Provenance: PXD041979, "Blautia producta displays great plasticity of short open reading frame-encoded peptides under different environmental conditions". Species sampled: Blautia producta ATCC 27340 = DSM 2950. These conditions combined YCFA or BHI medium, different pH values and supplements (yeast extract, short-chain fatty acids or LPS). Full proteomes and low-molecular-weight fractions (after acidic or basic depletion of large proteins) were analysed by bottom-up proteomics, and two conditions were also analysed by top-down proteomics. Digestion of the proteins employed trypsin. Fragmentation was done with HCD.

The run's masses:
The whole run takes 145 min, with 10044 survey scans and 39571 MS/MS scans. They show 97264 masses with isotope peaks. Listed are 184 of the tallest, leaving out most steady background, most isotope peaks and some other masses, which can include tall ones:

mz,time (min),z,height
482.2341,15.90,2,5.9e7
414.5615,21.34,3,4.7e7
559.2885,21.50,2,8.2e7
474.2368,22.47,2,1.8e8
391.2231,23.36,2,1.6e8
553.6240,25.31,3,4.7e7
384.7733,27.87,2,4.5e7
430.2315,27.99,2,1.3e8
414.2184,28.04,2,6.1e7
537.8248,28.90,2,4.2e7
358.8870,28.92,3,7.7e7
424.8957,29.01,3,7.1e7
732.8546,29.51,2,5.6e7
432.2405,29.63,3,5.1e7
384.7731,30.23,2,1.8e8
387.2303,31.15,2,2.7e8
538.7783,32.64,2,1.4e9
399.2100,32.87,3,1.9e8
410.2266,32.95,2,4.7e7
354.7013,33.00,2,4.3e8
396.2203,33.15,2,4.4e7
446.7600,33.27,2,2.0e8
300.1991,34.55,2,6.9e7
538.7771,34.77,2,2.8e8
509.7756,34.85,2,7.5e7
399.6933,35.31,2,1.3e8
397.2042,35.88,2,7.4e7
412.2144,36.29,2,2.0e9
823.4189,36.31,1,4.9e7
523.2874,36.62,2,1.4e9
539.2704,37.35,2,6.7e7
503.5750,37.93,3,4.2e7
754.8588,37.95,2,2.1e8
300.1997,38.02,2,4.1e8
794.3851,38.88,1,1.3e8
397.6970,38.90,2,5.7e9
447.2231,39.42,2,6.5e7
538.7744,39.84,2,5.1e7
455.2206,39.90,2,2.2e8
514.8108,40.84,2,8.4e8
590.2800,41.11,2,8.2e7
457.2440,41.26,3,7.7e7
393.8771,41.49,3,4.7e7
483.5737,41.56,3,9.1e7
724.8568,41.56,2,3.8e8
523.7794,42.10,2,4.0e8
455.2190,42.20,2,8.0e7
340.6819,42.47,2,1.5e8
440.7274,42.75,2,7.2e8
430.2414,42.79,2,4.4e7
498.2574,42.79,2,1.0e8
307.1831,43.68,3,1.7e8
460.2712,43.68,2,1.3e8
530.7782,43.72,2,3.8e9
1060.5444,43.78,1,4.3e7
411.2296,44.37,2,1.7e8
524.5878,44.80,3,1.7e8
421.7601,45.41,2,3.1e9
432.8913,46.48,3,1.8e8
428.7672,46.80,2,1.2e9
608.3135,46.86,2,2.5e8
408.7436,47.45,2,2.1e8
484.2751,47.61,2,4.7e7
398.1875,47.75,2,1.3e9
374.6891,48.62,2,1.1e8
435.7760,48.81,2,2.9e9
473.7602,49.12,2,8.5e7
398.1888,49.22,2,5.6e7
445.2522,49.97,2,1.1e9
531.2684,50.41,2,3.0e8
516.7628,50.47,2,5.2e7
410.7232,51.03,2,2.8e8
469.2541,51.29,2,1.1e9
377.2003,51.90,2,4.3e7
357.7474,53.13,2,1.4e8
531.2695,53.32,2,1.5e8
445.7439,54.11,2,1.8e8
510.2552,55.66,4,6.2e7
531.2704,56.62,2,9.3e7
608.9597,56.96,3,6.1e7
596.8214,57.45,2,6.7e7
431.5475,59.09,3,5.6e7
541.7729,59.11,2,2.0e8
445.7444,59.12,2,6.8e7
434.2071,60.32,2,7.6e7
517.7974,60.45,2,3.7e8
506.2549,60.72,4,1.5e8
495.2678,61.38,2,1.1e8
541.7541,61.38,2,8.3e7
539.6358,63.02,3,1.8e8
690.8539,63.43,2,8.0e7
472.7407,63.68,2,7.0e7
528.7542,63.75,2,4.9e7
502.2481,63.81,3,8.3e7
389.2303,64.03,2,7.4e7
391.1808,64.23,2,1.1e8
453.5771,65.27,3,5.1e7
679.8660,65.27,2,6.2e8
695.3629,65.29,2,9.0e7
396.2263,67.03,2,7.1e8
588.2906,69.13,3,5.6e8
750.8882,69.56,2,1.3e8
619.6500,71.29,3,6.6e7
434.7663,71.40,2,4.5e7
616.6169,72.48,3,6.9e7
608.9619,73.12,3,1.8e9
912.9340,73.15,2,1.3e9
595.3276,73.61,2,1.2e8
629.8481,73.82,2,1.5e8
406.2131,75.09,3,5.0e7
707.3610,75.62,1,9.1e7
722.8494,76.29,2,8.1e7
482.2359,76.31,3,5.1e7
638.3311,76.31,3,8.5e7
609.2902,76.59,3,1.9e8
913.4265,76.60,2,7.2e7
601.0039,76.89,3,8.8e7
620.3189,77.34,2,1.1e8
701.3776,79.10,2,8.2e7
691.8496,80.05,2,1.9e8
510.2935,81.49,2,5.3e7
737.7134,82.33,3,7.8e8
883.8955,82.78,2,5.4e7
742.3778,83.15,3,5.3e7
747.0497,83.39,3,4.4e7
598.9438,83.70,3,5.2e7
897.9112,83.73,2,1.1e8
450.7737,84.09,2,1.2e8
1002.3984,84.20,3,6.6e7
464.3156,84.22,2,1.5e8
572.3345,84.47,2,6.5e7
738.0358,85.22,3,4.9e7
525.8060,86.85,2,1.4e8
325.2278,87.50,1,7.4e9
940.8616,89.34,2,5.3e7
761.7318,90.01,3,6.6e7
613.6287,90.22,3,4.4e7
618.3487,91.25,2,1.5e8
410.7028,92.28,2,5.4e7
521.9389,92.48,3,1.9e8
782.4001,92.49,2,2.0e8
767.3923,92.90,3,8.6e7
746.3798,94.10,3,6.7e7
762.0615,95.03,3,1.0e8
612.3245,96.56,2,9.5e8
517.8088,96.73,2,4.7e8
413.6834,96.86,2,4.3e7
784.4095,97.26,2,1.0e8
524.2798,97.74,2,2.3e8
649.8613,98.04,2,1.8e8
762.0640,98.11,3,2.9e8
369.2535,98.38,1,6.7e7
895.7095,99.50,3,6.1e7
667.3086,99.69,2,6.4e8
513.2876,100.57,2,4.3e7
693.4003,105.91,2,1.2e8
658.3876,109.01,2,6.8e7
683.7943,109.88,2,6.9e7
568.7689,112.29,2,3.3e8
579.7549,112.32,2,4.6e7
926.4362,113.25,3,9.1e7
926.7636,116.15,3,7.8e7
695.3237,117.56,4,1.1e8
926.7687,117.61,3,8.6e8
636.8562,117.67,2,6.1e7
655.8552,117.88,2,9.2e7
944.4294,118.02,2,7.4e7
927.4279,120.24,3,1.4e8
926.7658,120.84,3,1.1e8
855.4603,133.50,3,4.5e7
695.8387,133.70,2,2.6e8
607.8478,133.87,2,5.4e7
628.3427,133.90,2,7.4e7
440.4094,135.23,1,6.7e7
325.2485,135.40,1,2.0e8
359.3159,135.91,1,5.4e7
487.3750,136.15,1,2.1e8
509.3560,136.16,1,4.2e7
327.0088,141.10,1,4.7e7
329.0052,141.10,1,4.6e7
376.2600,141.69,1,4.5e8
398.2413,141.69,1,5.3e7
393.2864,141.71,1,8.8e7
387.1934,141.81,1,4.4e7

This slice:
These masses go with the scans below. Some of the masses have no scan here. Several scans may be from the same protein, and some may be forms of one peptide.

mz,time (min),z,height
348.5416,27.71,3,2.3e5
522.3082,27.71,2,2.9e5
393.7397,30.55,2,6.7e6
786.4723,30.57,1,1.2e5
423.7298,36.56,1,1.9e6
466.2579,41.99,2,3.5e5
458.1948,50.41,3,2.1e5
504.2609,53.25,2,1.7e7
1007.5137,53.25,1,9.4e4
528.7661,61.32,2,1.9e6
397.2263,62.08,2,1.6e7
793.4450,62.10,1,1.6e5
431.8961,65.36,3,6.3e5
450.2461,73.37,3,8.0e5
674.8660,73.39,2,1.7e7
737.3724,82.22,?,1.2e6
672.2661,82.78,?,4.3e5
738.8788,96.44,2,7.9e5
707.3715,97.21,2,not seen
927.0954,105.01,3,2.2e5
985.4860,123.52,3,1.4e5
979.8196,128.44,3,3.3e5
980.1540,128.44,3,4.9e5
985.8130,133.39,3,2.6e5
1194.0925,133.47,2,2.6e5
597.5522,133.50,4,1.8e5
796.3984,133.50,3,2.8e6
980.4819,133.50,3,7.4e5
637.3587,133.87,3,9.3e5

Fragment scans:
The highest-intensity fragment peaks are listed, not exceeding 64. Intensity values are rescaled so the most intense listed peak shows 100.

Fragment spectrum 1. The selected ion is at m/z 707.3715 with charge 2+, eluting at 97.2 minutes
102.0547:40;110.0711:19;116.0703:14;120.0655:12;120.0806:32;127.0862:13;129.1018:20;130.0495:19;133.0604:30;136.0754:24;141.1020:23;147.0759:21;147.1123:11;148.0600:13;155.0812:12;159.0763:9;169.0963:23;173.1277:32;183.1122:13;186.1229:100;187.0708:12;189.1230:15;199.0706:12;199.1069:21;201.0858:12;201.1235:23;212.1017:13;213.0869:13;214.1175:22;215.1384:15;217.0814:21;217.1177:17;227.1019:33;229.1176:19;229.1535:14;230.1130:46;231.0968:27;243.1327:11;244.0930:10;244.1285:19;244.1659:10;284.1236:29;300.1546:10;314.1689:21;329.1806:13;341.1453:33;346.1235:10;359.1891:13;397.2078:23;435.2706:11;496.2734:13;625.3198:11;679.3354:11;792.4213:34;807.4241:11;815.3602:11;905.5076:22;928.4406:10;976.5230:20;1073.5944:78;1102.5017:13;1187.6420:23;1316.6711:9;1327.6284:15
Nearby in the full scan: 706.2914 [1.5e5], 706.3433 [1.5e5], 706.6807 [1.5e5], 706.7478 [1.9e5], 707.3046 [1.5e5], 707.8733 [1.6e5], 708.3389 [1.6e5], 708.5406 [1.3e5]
Sequences that fit:
- PENPAIIEDFIR	0.99
Fragment ions: 102.05 [Imm-E], 120.08 [Imm-F], 199.11 [a2], 227.10 [b2], 341.15 [b3], 435.27 [y3], 679.34 [y5], 792.42 [y6], 905.51 [y7], 1073.59 [y9], 1187.64 [y10], 1316.67 [y11]

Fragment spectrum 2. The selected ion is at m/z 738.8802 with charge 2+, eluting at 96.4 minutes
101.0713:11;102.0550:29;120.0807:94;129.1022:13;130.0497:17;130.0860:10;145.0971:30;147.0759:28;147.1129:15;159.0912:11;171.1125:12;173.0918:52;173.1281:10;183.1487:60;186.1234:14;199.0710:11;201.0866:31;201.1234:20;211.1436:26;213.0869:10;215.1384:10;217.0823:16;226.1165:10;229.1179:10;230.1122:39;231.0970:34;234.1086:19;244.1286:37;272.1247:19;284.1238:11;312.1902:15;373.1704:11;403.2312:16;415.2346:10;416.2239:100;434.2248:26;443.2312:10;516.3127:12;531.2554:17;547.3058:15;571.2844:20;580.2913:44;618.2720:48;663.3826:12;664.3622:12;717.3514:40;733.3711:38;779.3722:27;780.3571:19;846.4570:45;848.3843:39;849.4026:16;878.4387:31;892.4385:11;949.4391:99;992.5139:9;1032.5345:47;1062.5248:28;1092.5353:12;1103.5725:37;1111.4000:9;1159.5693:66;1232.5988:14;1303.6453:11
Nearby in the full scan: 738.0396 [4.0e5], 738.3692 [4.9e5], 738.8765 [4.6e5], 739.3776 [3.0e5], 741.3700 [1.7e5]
Sequences that fit:
- IGFPITMVSN[+0.9840]GPSR	0.99
Fragment ions: 120.08 [Imm-F], 171.11 [b2], 312.19 [PIT internal], 415.23 [b4], 416.22 [y4], 443.23 [PITM internal], 531.26 [y5], 571.28 [y11-H2O++], 580.29 [y11++], 717.35 [y7], 848.38 [y8], 949.44 [y9], 1062.52 [y10], 1159.57 [y11]

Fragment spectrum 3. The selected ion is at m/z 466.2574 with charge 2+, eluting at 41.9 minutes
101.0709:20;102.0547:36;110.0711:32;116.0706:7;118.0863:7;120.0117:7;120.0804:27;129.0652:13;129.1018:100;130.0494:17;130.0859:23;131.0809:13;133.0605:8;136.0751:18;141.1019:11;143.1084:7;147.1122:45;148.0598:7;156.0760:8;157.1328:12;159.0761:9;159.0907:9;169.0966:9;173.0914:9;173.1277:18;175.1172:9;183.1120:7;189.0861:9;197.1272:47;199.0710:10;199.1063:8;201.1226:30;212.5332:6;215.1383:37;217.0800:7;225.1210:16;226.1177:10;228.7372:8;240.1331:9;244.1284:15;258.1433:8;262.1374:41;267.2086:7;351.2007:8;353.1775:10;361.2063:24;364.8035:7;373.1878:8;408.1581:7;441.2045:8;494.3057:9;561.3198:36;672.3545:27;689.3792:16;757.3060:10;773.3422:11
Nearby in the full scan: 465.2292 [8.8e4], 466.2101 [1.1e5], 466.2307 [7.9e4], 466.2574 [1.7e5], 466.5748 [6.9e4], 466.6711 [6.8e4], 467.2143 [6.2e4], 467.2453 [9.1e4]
Sequences that fit:
- EIQSIVDK	0.95
Fragment ions: 101.07 [Imm-Q], 102.05 [a1], 129.10 [y1-H2O], 130.09 [y1-NH3], 147.11 [y1], 215.14 [a2], 225.12 [b2-H2O], 244.13 [y2-H2O], 262.14 [y2], 353.18 [b3-H2O], 361.21 [y3], 561.32 [y5], 672.35 [y6-NH3], 689.38 [y6]

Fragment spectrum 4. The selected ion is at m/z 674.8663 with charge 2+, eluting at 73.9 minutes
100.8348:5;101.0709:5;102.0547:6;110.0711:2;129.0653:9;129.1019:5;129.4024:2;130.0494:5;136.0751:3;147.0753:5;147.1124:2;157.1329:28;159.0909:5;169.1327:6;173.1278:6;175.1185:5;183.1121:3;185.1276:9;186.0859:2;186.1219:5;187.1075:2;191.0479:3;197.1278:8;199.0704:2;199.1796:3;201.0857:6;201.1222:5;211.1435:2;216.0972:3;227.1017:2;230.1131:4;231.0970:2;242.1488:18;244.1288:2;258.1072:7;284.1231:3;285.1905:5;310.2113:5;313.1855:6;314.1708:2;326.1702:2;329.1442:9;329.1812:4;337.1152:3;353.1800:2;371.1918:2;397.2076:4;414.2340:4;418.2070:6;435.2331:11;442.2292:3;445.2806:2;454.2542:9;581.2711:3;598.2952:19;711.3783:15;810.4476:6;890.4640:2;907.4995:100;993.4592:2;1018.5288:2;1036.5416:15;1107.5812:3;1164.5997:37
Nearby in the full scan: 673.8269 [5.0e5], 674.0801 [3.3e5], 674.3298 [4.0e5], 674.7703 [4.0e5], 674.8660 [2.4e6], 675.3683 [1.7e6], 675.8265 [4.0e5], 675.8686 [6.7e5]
Sequences that fit:
- AIGAEPVIYPYR	0.99
Fragment ions: 101.07 [GA-CO internal], 102.05 [Imm-E], 129.07 [GA internal], 136.08 [Imm-Y], 157.13 [a2], 169.13 [PV-CO internal], 175.12 [y1], 185.13 [b2], 197.13 [PV internal], 201.09 [AE internal], 227.10 [EP internal], 242.15 [b3], 258.11 [GAE internal], 285.19 [a4], 310.21 [PVI internal], 313.19 [b4], 326.17 [EPV internal], 371.19 [IGAE internal], 397.21 [AEPV internal], 414.23 [a5], 418.21 [y3-NH3], 435.23 [y3], 442.23 [b5], 454.25 [y7++], 581.27 [y4-NH3], 598.30 [y4], 711.38 [y5], 810.45 [y6], 907.50 [y7], 1018.53 [y8-H2O], 1036.54 [y8], 1107.58 [y9], 1164.60 [y10]

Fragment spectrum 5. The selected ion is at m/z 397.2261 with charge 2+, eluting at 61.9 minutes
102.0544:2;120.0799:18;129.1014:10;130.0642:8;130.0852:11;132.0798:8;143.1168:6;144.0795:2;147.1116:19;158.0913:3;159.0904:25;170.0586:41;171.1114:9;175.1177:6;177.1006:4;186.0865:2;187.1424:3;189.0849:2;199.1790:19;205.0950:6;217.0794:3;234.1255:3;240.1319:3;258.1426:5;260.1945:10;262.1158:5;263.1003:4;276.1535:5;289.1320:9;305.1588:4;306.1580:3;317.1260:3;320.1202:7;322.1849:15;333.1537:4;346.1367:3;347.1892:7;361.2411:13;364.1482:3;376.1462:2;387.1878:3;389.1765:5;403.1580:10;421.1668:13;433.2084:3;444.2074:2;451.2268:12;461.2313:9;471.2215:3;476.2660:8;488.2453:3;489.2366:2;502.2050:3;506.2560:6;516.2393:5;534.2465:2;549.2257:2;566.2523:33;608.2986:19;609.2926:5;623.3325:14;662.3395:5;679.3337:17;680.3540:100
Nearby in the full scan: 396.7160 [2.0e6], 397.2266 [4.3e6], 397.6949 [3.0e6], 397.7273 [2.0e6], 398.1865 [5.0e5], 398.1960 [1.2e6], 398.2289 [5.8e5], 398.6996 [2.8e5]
Sequences that fit:
- IGFDTLK	0.99
Fragment ions: 120.08 [Imm-F], 129.10 [y1-H2O], 130.09 [y1-NH3], 143.12 [a2], 147.11 [y1], 171.11 [b2], 260.19 [y2], 320.12 [GFD internal], 346.14 [FDT-H2O internal], 361.24 [y3], 364.15 [FDT internal], 421.17 [GFDT internal], 433.21 [b4], 476.27 [y4], 506.26 [a5], 516.24 [b5-H2O], 534.25 [b5], 623.33 [y5], 662.34 [y6-H2O], 680.35 [y6]

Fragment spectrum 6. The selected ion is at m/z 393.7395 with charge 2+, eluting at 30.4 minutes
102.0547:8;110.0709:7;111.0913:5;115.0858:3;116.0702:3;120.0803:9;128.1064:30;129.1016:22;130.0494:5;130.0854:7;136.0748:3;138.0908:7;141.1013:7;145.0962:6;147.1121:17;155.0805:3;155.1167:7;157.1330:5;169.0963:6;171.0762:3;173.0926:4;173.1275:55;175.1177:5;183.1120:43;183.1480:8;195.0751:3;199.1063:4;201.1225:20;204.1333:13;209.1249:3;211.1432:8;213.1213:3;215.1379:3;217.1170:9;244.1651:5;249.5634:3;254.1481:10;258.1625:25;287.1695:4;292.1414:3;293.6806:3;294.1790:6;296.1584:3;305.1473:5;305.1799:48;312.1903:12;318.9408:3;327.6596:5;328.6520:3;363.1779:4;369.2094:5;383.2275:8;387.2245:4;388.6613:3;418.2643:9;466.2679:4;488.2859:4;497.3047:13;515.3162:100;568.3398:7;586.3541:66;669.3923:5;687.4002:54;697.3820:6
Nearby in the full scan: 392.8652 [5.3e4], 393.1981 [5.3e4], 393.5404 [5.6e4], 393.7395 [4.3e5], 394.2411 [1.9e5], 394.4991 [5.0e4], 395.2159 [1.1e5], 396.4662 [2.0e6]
Sequences that fit:
- VTAPLTGK	0.99
Fragment ions: 129.10 [y1-H2O], 130.09 [y1-NH3], 141.10 [AP-CO internal], 145.10 [TA-CO internal], 147.11 [y1], 155.08 [TA-H2O internal], 169.10 [AP internal], 173.09 [TA internal], 173.13 [a2], 183.11 [b2-H2O], 183.15 [PL-CO internal], 201.12 [b2], 204.13 [y2], 211.14 [PL internal], 215.14 [LT internal], 244.17 [a3], 254.15 [b3-H2O], 258.16 [y5++], 287.17 [y3-H2O], 293.68 [y6++], 294.18 [PLT-H2O internal], 305.18 [y3], 312.19 [PLT internal], 369.21 [b4], 383.23 [TAPL internal], 418.26 [y4], 497.30 [y5-H2O], 515.32 [y5], 568.34 [y6-H2O], 586.35 [y6], 669.39 [y7-H2O], 687.40 [y7]

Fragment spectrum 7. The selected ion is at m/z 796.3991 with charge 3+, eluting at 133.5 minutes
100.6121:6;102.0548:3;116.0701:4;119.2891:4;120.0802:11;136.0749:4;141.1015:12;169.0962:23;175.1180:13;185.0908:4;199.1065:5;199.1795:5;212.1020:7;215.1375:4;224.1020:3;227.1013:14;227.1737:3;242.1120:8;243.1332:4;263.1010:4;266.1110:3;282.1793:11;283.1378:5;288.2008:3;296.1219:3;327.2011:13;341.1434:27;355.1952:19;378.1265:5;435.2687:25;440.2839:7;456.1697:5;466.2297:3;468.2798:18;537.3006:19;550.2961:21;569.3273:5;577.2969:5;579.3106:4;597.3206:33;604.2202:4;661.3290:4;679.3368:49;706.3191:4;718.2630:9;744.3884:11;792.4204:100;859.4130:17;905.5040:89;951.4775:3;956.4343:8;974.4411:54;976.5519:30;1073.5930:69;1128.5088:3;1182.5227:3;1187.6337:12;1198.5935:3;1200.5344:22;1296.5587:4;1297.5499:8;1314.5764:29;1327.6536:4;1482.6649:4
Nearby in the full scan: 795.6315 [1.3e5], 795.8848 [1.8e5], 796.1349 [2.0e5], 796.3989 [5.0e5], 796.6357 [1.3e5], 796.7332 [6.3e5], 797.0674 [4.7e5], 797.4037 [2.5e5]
Against scan 1, the neutral mass is about 973.45 Da heavier. Recurring here: scan 1's y3, y5, y6, y7, y9 and y10. Shifted by that mass: scan 1's b2 to 1200.53 (b11 here), b3 to 1314.58 (b12 here).
Sequences that fit:
- PSGLLEFDDPENPAIIEDFIR	0.99
Fragment ions: 102.05 [Imm-E], 120.08 [Imm-F], 141.10 [PA-CO internal], 169.10 [PA internal], 175.12 [y1], 185.09 [b2], 199.11 [PE-CO internal], 199.18 [LL-CO internal], 212.10 [NP internal], 215.14 [LE-CO internal], 224.10 [b3-H2O], 227.10 [PE internal], 227.17 [LL internal], 242.11 [b3], 243.13 [LE internal], 263.10 [FD internal], 282.18 [PAI internal], 283.14 [NPA internal], 288.20 [y2], 327.20 [a4], 341.14 [PEN internal], 355.20 [b4], 378.13 [FDD internal], 435.27 [y3], 440.28 [a5], 456.17 [DPEN internal], 468.28 [b5], 537.30 [y9++], 550.30 [y4], 569.33 [a6], 579.31 [b6-H2O], 597.32 [b6], 661.33 [y5-H2O], 679.34 [y5], 744.39 [b7], 792.42 [y6], 859.41 [b8], 905.50 [y7], 956.43 [b9-H2O], 974.44 [b9], 1073.59 [y9], 1182.52 [b11-H2O], 1187.63 [y10], 1200.53 [b11], 1296.56 [b12-H2O], 1297.55 [b12-NH3], 1314.58 [b12], 1482.66 [b14]

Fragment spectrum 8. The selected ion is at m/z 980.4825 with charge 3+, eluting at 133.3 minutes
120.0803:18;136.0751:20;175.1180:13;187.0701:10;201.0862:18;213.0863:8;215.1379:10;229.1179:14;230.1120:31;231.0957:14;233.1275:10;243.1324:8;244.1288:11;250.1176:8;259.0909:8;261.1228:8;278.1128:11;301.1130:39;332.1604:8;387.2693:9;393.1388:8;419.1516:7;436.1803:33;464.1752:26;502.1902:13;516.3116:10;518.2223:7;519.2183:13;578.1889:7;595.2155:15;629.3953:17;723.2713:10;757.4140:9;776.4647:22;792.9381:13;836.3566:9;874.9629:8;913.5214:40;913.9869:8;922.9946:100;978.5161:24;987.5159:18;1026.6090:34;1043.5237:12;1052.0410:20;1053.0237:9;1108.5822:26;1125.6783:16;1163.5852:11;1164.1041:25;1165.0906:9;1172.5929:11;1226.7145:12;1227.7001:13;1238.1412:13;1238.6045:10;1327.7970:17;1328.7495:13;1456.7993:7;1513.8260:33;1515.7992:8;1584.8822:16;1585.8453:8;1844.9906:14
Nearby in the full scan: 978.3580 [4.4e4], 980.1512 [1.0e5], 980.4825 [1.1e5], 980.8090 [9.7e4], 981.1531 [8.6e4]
Sequences that fit:
- AN[+0.9840]NYMQLEEPYAGETTVLHFLEVLR picked at isotope +1	0.90
Fragment ions: 120.08 [Imm-F], 136.08 [Imm-Y], 175.12 [y1], 187.07 [b2], 213.09 [ET-H2O internal], 215.14 [LE-CO internal], 229.12 [EV internal], 231.10 [ET internal], 233.13 [PY-CO internal], 243.13 [LE internal], 250.12 [NY-CO internal], 259.09 [EE internal], 261.12 [PY internal], 278.11 [NY internal], 301.11 [b3], 332.16 [PYA internal], 387.27 [y3], 393.14 [N[+0.9840]NY internal], 436.18 [a4], 464.18 [b4], 516.31 [y4], 518.22 [PYAGE internal], 578.19 [b5-NH3], 595.22 [b5], 629.40 [y5], 723.27 [b6], 757.41 [y13++], 776.46 [y6], 792.94 [y14++], 836.36 [b7], 913.52 [y7], 913.99 [y16-H2O++], 922.99 [y16++], 978.52 [y17-H2O++], 987.52 [y17++], 1026.61 [y8], 1043.52 [y18-NH3++], 1052.04 [y18++], 1108.58 [y19++], 1125.68 [y9], 1163.59 [y20-H2O++], 1164.10 [y20-NH3++], 1172.59 [y20++], 1226.71 [y10], 1238.14 [y21++], 1456.80 [y12], 1513.83 [y13], 1584.88 [y14], 1844.99 [y16]

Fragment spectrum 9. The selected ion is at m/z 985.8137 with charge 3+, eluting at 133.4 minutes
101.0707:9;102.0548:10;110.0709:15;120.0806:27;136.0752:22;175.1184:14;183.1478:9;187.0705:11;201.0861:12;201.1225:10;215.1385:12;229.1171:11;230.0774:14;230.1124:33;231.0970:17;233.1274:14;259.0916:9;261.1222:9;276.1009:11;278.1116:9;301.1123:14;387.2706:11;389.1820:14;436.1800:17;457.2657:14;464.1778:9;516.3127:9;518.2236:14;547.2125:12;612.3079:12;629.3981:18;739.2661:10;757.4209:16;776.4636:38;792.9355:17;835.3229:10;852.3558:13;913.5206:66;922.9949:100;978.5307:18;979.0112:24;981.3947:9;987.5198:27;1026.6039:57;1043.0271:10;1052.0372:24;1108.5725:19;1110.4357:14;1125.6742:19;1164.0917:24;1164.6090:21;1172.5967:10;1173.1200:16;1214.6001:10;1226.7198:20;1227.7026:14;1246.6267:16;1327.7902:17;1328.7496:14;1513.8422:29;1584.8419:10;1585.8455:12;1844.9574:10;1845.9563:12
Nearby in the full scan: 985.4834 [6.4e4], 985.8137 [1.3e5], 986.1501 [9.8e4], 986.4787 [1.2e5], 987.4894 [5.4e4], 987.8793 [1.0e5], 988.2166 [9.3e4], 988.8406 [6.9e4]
Sequences that fit:
- AN[+0.9840]NYM[+15.9949]QLEEPYAGETTVLHFLEVLR picked at isotope +1	0.90
Fragment ions: 101.07 [Imm-Q], 102.05 [Imm-E], 110.07 [Imm-H], 120.08 [Imm-F], 136.08 [Imm-Y], 175.12 [y1], 187.07 [b2], 201.12 [TV internal], 229.12 [EV internal], 230.08 [N[+0.9840]N internal], 231.10 [ET internal], 233.13 [PY-CO internal], 259.09 [EE internal], 261.12 [PY internal], 276.10 [M[+15.9949]Q internal], 278.11 [NY internal], 301.11 [b3], 387.27 [y3], 389.18 [M[+15.9949]QL internal], 436.18 [a4], 457.27 [y7++], 464.18 [b4], 516.31 [y4], 518.22 [M[+15.9949]QLE internal], 547.21 [b5-CH4SO], 629.40 [y5], 739.27 [b6], 757.42 [y13++], 776.46 [y6], 792.94 [y14++], 835.32 [b7-NH3], 852.36 [b7], 913.52 [y7], 922.99 [y16++], 979.01 [y17-NH3++], 981.39 [b8], 987.52 [y17++], 1026.60 [y8], 1043.03 [y18-H2O++], 1052.04 [y18++], 1108.57 [y19++], 1110.44 [b9], 1125.67 [y9], 1164.09 [y20-NH3++], 1172.60 [y20++], 1226.72 [y10], 1513.84 [y13]

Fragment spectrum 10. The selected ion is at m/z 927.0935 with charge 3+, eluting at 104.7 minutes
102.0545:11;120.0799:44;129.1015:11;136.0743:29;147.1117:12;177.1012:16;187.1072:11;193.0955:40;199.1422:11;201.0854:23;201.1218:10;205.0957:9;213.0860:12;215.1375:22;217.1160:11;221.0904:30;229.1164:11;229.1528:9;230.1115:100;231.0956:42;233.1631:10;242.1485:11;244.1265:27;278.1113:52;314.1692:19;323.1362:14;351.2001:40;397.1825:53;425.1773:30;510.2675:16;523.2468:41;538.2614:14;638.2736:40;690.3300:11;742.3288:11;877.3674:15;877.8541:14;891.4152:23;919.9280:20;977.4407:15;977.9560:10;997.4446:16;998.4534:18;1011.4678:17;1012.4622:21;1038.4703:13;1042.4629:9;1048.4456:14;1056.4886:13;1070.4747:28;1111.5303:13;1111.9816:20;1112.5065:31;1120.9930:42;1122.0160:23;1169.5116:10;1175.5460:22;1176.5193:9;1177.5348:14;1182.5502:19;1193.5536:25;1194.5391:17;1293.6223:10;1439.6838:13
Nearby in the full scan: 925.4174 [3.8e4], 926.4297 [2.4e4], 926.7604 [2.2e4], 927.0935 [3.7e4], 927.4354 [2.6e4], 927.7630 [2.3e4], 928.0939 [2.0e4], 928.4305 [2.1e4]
Sequences that fit: no confident match

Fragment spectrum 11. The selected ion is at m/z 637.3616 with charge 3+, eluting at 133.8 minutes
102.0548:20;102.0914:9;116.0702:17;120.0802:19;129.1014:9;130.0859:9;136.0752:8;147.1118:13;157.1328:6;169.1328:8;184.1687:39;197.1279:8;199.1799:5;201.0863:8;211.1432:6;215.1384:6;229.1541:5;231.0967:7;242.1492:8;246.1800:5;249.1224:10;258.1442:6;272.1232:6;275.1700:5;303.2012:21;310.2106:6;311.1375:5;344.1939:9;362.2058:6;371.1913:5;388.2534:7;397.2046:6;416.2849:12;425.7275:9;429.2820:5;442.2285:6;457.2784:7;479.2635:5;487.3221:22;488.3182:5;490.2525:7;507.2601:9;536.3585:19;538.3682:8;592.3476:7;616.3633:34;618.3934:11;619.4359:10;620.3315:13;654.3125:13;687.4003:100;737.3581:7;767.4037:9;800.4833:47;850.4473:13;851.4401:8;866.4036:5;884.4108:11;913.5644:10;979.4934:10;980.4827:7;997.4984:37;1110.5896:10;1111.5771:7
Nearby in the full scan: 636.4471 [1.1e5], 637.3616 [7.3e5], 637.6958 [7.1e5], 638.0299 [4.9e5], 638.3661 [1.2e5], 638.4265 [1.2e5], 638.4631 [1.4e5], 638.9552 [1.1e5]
Sequences that fit:
- LPVFYFTELLAEALGVK	0.99
Fragment ions: 102.05 [Imm-E], 120.08 [Imm-F], 129.10 [y1-H2O], 130.09 [y1-NH3], 136.08 [Imm-Y], 147.11 [y1], 169.13 [PV-CO internal], 197.13 [PV internal], 201.09 [AE internal], 211.14 [b2], 229.15 [y2-NH3], 231.10 [TE internal], 242.15 [ALG internal], 246.18 [y2], 249.12 [FT internal], 272.12 [AEA internal], 303.20 [y3], 310.21 [b3], 311.14 [FY internal], 344.19 [PVF internal], 371.19 [EALG internal], 416.28 [y4], 429.28 [a4], 457.28 [b4], 487.32 [y5], 507.26 [PVFY internal], 616.36 [y6], 687.40 [y7], 767.40 [b6], 800.48 [y8], 850.45 [b7-H2O], 913.56 [y9], 979.49 [b8-H2O], 997.50 [b8], 1110.59 [b9]

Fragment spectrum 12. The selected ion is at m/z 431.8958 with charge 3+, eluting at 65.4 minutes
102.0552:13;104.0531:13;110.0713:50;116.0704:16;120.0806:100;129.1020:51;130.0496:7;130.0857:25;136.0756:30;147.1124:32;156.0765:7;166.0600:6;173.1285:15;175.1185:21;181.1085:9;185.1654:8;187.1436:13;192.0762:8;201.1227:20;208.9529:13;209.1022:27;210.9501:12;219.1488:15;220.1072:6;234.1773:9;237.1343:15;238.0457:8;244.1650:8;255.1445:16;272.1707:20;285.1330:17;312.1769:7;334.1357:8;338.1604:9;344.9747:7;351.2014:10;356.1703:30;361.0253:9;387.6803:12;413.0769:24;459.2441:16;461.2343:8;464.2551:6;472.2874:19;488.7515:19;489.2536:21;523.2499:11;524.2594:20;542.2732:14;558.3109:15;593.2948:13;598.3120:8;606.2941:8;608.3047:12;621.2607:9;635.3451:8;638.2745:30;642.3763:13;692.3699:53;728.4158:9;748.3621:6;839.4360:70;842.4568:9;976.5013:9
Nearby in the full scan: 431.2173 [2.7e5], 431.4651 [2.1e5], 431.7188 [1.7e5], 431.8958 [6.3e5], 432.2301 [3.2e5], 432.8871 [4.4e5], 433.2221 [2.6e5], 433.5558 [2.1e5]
Sequences that fit:
- TSKDNIDM[+15.9949]LLK	0.65
Fragment ions: 104.05 [Imm-M], 129.10 [y1-H2O], 130.09 [y1-NH3], 147.11 [y1], 187.14 [y3++], 387.68 [b7++], 489.25 [y8++], 635.35 [y5]
Looks chimeric with: SGFYNGLVFHR (3+, m/z 432.89): 175.12 [y1], 312.18 [y2], 459.24 [y3], 558.31 [y4], 728.42 [y6], 842.46 [y7]

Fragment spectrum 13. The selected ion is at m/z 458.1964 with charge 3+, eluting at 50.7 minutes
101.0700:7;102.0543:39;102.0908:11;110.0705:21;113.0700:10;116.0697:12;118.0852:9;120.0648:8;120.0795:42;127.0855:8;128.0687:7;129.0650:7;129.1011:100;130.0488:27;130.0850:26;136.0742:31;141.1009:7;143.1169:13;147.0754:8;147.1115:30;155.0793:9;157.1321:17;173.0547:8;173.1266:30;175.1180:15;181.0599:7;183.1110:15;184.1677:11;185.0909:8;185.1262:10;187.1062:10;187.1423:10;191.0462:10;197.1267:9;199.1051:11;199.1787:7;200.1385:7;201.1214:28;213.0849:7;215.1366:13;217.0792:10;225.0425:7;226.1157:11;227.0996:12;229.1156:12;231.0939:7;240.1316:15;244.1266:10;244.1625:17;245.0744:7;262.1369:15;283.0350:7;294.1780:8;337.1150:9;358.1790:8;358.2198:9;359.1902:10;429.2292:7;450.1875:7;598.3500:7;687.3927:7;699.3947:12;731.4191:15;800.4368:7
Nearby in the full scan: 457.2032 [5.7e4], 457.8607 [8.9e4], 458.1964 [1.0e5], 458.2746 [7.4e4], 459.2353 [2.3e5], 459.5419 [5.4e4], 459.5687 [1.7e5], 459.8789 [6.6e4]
Sequences that fit: not identified

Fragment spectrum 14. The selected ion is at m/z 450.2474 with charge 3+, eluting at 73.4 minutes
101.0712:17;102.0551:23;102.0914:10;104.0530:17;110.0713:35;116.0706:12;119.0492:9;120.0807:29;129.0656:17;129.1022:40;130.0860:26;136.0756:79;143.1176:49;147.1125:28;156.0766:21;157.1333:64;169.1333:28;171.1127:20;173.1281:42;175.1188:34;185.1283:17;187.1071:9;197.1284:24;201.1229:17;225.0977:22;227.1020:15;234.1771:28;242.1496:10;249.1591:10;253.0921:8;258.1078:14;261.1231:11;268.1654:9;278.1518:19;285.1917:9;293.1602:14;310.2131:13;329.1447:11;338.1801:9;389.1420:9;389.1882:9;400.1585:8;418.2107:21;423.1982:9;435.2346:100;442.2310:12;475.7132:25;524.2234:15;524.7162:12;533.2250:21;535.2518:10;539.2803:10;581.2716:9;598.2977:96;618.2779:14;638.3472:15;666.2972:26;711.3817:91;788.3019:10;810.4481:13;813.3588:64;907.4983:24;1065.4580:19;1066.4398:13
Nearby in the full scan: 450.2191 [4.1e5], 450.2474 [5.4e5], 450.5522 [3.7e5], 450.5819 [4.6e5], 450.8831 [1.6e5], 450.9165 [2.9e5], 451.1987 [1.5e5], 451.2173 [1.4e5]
Same neutral mass as scan 4, at another charge. Shared peaks include scan 4's b3, b5, y1, y3, y4, y5, y6 and y7.
Sequences that fit:
- AIGAEPVIYPYR	0.99
Fragment ions: 102.06 [Imm-E], 136.08 [Imm-Y], 157.13 [a2], 175.12 [y1], 185.13 [b2], 242.15 [b3], 258.11 [GAE internal], 310.21 [PVI internal], 338.18 [y2], 418.21 [y3-NH3], 435.23 [y3], 442.23 [b5], 539.28 [b6], 581.27 [y4-NH3], 598.30 [y4], 638.35 [b7], 711.38 [y5], 810.45 [y6], 907.50 [y7]

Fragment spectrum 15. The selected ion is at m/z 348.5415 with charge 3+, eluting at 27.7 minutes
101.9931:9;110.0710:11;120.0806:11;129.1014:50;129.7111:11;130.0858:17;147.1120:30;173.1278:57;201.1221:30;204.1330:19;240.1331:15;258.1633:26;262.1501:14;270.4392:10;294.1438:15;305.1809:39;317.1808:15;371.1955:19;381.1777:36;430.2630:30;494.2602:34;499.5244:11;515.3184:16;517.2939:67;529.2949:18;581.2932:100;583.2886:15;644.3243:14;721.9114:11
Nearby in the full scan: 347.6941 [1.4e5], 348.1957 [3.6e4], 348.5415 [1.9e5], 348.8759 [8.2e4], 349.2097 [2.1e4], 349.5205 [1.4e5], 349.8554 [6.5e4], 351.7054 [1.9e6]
Relative to scan 6, this peptide measures about 257.14 Da heavier. Recurring here: that scan's y1, y2, y3, y5 and y5++.
Sequences that fit:
- EKVTAPLTGK	0.90
Fragment ions: 129.10 [y1-H2O], 130.09 [y1-NH3], 147.11 [y1], 201.12 [y4-NH3++], 204.13 [y2], 240.13 [b2-H2O], 258.16 [y5++], 305.18 [y3], 515.32 [y5], 529.29 [b5]

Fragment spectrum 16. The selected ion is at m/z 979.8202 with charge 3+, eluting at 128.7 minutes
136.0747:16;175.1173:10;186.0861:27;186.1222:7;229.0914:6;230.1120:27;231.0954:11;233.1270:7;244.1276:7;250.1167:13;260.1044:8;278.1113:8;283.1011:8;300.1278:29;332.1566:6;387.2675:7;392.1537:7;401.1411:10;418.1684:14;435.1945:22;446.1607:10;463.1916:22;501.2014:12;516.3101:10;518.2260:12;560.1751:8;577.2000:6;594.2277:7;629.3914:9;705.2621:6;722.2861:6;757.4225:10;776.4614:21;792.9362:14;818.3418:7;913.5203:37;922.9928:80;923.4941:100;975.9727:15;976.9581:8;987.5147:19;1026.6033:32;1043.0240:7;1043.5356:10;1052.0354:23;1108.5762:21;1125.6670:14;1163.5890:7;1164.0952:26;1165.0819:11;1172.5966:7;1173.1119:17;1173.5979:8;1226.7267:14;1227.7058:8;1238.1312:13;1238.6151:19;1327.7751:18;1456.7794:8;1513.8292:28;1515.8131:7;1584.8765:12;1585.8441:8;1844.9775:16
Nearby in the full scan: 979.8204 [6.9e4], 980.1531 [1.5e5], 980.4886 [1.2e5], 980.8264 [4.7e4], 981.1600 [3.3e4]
Sequences that fit:
- ANNYMQLEEPYAGETTVLHFLEVLR	0.99
Fragment ions: 136.07 [Imm-Y], 175.12 [y1], 186.09 [b2], 229.09 [NN internal], 231.10 [ET internal], 250.12 [NY-CO internal], 260.10 [MQ internal], 278.11 [NY internal], 283.10 [b3-NH3], 300.13 [b3], 332.16 [PYA internal], 387.27 [y3], 392.15 [NNY internal], 435.19 [a4], 446.16 [b4-NH3], 463.19 [b4], 516.31 [y4], 577.20 [b5-NH3], 594.23 [b5], 629.39 [y5], 705.26 [b6-NH3], 722.29 [b6], 757.42 [y13++], 776.46 [y6], 792.94 [y14++], 818.34 [b7-NH3], 913.52 [y7], 922.99 [y16++], 923.49 [y16++ isotope], 987.51 [y17++], 1026.60 [y8], 1043.02 [y18-H2O++], 1052.04 [y18++], 1108.58 [y19++], 1125.67 [y9], 1163.59 [y20-H2O++], 1164.10 [y20-NH3++], 1172.60 [y20++], 1226.73 [y10], 1238.13 [y21++], 1327.78 [y11], 1513.83 [y13], 1584.88 [y14], 1844.98 [y16]

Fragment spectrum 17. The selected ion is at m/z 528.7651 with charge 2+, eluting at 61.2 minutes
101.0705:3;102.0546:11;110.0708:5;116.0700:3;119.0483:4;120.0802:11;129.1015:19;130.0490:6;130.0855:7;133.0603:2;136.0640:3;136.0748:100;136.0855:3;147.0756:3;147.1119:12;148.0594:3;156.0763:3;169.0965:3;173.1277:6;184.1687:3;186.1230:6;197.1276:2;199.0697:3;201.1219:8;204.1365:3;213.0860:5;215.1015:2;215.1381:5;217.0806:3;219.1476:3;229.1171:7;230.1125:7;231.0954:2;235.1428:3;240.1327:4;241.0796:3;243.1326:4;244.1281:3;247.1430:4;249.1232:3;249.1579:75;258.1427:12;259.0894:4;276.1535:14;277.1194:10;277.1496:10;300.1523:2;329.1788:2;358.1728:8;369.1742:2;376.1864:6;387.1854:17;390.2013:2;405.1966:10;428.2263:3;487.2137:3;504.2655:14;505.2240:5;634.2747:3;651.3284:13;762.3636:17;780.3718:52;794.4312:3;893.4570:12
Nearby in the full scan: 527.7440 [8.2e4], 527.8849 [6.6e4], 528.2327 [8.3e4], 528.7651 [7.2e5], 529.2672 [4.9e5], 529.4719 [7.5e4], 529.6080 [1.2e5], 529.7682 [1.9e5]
Sequences that fit:
- YIEFVEEK	0.99
Fragment ions: 102.05 [Imm-E], 120.08 [Imm-F], 129.10 [y1-H2O], 130.09 [y1-NH3], 136.07 [Imm-Y], 147.11 [y1], 201.12 [VE-CO internal], 215.14 [IE-CO internal], 219.15 [FV-CO internal], 229.12 [VE internal], 231.10 [EE-CO internal], 241.08 [EE-H2O internal], 243.13 [IE internal], 247.14 [FV internal], 249.16 [a2], 258.14 [y2-H2O], 259.09 [EE internal], 276.15 [y2], 277.15 [b2], 358.17 [EFV-H2O internal], 376.19 [EFV internal], 387.19 [y3-H2O], 390.20 [IEF internal], 405.20 [y3], 504.27 [y4], 505.22 [EFVE internal], 651.33 [y5], 762.36 [y6-H2O], 780.37 [y6], 893.46 [y7]

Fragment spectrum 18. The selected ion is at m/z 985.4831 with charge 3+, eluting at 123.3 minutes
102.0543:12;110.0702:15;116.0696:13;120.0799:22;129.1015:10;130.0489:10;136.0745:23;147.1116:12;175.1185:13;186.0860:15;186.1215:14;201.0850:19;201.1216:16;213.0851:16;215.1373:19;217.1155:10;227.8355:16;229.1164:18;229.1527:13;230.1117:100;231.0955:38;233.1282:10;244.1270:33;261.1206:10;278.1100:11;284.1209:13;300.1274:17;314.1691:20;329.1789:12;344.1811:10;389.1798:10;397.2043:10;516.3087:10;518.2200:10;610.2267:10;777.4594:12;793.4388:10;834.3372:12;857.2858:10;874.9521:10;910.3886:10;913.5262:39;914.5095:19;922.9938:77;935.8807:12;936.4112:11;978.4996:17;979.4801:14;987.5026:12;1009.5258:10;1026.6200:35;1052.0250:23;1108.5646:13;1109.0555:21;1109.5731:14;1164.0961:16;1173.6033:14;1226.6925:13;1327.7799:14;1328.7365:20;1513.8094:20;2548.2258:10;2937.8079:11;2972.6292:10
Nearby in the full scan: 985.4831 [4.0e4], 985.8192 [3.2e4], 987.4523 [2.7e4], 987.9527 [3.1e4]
Sequences that fit:
- ANNYM[+15.9949]QLEEPYAGETTVLHFLEVLR picked at isotope +1	0.95
Fragment ions: 102.05 [Imm-E], 110.07 [Imm-H], 120.08 [Imm-F], 136.07 [Imm-Y], 175.12 [y1], 186.09 [b2], 300.13 [b3], 389.18 [M[+15.9949]QL internal], 516.31 [y4], 518.22 [PYAGE internal], 610.23 [b5], 834.34 [b7-NH3], 913.53 [y7], 922.99 [y16++], 978.50 [y17-H2O++], 979.48 [precursor-NH3+++], 987.50 [y17++], 1026.62 [y8], 1052.03 [y18++], 1108.56 [y19++], 1164.10 [y20-NH3++], 1327.78 [y11], 1513.81 [y13]

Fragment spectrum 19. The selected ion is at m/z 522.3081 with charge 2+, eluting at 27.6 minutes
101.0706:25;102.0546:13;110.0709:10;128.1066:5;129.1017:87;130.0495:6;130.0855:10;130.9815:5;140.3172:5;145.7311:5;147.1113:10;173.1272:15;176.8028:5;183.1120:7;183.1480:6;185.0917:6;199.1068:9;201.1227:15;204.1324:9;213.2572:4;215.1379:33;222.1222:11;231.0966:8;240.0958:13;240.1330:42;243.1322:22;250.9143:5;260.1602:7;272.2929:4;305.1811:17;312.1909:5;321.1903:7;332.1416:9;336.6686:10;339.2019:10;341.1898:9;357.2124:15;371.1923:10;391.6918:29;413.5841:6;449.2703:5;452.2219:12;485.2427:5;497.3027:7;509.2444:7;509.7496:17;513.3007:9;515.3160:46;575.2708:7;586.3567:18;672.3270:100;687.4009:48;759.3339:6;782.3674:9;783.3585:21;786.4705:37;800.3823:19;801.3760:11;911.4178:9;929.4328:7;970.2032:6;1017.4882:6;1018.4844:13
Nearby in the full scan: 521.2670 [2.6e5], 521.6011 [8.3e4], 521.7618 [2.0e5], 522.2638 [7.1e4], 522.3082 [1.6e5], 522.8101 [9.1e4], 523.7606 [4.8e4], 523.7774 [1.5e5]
The same neutral mass as scan 15, in a different charge state and at about the same time. The peaks in common include that scan's y1, y2, y3 and y5.
Sequences that fit:
- EKVTAPLTGK	0.99
Fragment ions: 102.05 [a1], 129.10 [y1-H2O], 130.09 [y1-NH3], 147.11 [y1], 204.13 [y2], 240.13 [b2-H2O], 305.18 [y3], 312.19 [PLT internal], 339.20 [b3-H2O], 357.21 [b3], 449.27 [y9-NH3++], 497.30 [y5-H2O], 513.30 [precursor-H2O++], 515.32 [y5], 586.36 [y6], 687.40 [y7], 786.47 [y8]

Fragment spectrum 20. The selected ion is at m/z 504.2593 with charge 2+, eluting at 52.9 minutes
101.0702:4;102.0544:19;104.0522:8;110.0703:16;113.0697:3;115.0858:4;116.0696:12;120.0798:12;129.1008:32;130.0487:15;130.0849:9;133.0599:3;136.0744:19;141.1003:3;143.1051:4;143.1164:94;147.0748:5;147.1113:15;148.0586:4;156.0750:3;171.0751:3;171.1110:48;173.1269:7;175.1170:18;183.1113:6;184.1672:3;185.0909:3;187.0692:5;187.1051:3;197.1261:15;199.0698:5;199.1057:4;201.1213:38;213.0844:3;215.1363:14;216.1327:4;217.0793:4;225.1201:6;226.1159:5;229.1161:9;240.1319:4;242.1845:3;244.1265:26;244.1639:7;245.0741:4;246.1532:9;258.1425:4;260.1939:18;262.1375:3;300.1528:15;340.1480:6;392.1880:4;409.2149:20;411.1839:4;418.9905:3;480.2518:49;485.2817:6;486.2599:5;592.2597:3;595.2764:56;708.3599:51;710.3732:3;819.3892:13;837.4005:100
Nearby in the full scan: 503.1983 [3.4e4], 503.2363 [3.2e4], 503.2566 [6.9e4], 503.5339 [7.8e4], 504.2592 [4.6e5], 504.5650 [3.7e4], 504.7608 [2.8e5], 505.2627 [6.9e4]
Sequences that fit:
- AVELDAYAR	0.99
Fragment ions: 102.05 [Imm-E], 136.07 [Imm-Y], 143.12 [a2], 171.11 [b2], 175.12 [y1], 187.07 [DA internal], 201.12 [VE-CO internal], 229.12 [VE internal], 246.15 [y2], 300.15 [b3], 392.19 [y3-NH3], 409.21 [y3], 480.25 [y4], 595.28 [y5], 708.36 [y6], 819.39 [y7-H2O], 837.40 [y7]

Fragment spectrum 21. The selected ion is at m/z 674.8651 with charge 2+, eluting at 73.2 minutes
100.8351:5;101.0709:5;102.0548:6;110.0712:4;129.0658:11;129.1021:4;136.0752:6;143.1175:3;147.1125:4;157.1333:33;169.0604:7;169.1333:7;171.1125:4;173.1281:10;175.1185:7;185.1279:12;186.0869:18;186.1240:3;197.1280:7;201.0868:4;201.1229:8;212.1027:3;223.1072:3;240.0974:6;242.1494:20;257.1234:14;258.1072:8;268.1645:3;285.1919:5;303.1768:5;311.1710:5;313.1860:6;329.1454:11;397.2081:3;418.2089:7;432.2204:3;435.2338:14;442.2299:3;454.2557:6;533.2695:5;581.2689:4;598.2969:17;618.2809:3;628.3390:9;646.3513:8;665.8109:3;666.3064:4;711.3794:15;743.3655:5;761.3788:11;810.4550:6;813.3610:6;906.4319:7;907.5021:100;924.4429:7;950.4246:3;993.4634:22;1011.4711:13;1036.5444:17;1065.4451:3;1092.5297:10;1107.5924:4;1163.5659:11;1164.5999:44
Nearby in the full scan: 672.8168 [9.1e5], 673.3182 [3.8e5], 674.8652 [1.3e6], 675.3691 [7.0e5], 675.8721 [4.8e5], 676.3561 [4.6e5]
The same precursor as scan 4. Recurring here: scan 4's y3, y4, y5, y6, y7, y7++, y8 and y10.
Sequences that fit:
- AIGAEPVIYPYR	0.99
Fragment ions: 101.07 [GA-CO internal], 102.05 [Imm-E], 129.07 [GA internal], 136.08 [Imm-Y], 143.12 [IG-CO internal], 157.13 [a2], 169.13 [PV-CO internal], 171.11 [IG internal], 175.12 [y1], 185.13 [b2], 197.13 [PV internal], 201.09 [AE internal], 240.10 [GAE-H2O internal], 242.15 [b3], 258.11 [GAE internal], 285.19 [a4], 313.19 [b4], 397.21 [AEPV internal], 418.21 [y3-NH3], 435.23 [y3], 442.23 [b5], 454.26 [y7++], 581.27 [y4-NH3], 598.30 [y4], 711.38 [y5], 810.46 [y6], 907.50 [y7], 1036.54 [y8], 1164.60 [y10]

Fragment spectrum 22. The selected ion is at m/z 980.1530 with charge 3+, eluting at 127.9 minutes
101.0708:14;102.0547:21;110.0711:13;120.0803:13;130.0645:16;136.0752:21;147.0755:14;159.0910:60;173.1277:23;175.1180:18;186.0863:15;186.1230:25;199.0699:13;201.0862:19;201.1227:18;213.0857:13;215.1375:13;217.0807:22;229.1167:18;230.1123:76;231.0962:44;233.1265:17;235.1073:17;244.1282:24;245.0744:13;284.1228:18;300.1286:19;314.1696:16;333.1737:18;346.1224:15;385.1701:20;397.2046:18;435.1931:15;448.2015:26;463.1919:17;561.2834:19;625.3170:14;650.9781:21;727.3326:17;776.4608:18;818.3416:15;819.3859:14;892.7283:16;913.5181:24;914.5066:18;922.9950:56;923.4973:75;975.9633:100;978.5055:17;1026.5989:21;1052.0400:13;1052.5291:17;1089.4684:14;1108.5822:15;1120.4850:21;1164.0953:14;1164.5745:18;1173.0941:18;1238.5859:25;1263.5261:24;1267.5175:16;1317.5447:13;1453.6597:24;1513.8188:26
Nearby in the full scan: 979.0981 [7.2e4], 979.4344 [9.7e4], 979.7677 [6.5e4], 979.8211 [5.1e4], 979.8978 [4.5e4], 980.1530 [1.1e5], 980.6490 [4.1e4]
Sequences that fit:
- ANNYMQLEEPYAGETTVLHFLEVLR picked at isotope +1	0.80
- ANNYMQ[+0.9840]LEEPYAGETTVLHFLEVLR	0.10
Fragment ions (first sequence): 101.07 [Imm-Q], 102.05 [Imm-E], 110.07 [Imm-H], 120.08 [Imm-F], 136.08 [Imm-Y], 175.12 [y1], 186.09 [b2], 300.13 [b3], 435.19 [a4], 463.19 [b4], 776.46 [y6], 818.34 [b7-NH3], 913.52 [y7], 923.00 [y16++], 923.50 [y16++ isotope], 978.51 [y17-H2O++], 1026.60 [y8], 1052.04 [y18++], 1108.58 [y19++], 1164.10 [y20-NH3++], 1513.82 [y13]

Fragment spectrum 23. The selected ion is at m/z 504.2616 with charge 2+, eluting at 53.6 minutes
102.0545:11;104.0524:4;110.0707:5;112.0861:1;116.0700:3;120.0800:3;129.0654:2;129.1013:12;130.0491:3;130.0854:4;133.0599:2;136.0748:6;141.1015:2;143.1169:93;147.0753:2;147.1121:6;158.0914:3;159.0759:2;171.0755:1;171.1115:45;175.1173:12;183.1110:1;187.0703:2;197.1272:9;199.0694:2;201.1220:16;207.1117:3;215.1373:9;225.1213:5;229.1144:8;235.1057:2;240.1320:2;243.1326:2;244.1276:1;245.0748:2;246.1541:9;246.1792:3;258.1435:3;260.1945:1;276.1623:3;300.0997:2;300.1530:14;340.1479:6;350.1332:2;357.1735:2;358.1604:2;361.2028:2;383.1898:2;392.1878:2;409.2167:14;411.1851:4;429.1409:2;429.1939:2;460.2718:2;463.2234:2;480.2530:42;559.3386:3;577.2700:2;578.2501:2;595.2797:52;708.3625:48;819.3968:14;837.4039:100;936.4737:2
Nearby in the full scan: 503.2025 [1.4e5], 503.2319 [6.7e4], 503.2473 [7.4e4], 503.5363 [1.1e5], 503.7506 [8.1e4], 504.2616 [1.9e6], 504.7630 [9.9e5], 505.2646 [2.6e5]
Same precursor as scan 20. Recurring here: scan 20's b3, y1, y2, y3, y4, y5, y6 and y7.
Sequences that fit:
- AVELDAYAR	0.99
Fragment ions: 102.05 [Imm-E], 112.09 [Imm-R-NH3], 136.07 [Imm-Y], 143.12 [a2], 158.09 [y1-NH3], 159.08 [DA-CO internal], 171.11 [b2], 175.12 [y1], 187.07 [DA internal], 201.12 [VE-CO internal], 207.11 [AY-CO internal], 215.14 [EL-CO internal], 225.12 [EL-H2O internal], 229.11 [VE internal], 235.11 [AY internal], 243.13 [EL internal], 246.15 [y2], 300.15 [b3], 340.15 [ELD-H2O internal], 350.13 [DAY internal], 358.16 [ELD internal], 392.19 [y3-NH3], 409.22 [y3], 429.19 [ELDA internal], 463.22 [y4-NH3], 480.25 [y4], 577.27 [y5-H2O], 578.25 [y5-NH3], 595.28 [y5], 708.36 [y6], 819.40 [y7-H2O], 837.40 [y7], 936.47 [y8]

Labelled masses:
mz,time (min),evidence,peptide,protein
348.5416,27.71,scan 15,EKVTAPLTGK,Disulfide reductase (A0ABX6JEQ8)
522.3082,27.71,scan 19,EKVTAPLTGK,Disulfide reductase (A0ABX6JEQ8)
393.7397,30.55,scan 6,VTAPLTGK,Disulfide reductase (A0ABX6JEQ8)
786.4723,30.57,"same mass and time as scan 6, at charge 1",VTAPLTGK,Disulfide reductase (A0ABX6JEQ8)
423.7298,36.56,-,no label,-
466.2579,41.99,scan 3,EIQSIVDK,purA
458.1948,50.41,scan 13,no label,-
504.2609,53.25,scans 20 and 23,AVELDAYAR,Disulfide reductase (A0ABX6JEQ8)
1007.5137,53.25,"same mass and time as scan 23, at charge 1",AVELDAYAR,Disulfide reductase (A0ABX6JEQ8)
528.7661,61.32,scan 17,YIEFVEEK,purA
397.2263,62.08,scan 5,IGFDTLK,Disulfide reductase (A0ABX6JEQ8)
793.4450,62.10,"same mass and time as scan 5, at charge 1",IGFDTLK,Disulfide reductase (A0ABX6JEQ8)
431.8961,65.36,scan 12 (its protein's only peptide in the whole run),TSKDNIDM[+15.9949]LLK (uncertain),"Terminase B (A0A4P6LUB0), if the peptide is right (rests on one peptide)"
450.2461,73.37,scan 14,AIGAEPVIYPYR,Disulfide reductase (A0ABX6JEQ8)
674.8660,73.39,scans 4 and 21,AIGAEPVIYPYR,Disulfide reductase (A0ABX6JEQ8)
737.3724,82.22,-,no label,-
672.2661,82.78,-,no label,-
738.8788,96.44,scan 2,IGFPITMVSN[+0.9840]GPSR,purA
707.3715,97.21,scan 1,PENPAIIEDFIR,Disulfide reductase (A0ABX6JEQ8)
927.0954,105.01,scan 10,no label,-
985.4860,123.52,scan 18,ANNYM[+15.9949]QLEEPYAGETTVLHFLEVLR picked at isotope +1,Disulfide reductase (A0ABX6JEQ8)
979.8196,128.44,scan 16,ANNYMQLEEPYAGETTVLHFLEVLR,Disulfide reductase (A0ABX6JEQ8)
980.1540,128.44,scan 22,ANNYMQLEEPYAGETTVLHFLEVLR picked at isotope +1 (uncertain),Disulfide reductase (A0ABX6JEQ8)
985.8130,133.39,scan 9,AN[+0.9840]NYM[+15.9949]QLEEPYAGETTVLHFLEVLR picked at isotope +1,Disulfide reductase (A0ABX6JEQ8)
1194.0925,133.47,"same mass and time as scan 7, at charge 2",PSGLLEFDDPENPAIIEDFIR,Disulfide reductase (A0ABX6JEQ8)
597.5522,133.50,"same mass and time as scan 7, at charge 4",PSGLLEFDDPENPAIIEDFIR,Disulfide reductase (A0ABX6JEQ8)
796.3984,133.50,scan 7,PSGLLEFDDPENPAIIEDFIR,Disulfide reductase (A0ABX6JEQ8)
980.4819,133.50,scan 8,AN[+0.9840]NYMQLEEPYAGETTVLHFLEVLR picked at isotope +1,Disulfide reductase (A0ABX6JEQ8)
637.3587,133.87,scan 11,LPVFYFTELLAEALGVK,Disulfide reductase (A0ABX6JEQ8)

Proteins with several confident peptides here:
- Scans 1, 4, 5, 6, 7, 8, 9, 11, 14, 15, 16, 18, 19, 20, 21, 22 and 23: 9 peptides of Disulfide reductase (GXM18_18295, A0ABX6JEQ8). These scans cover residues 15-23, 101-125, 128-144, 157-189 and 244-260 of its 266 residues.
- Scans 2, 3 and 17: 3 peptides of Adenylosuccinate synthetase (purA, A0ABX6JC73). These scans cover residues 81-88 and 398-419 of its 427 residues.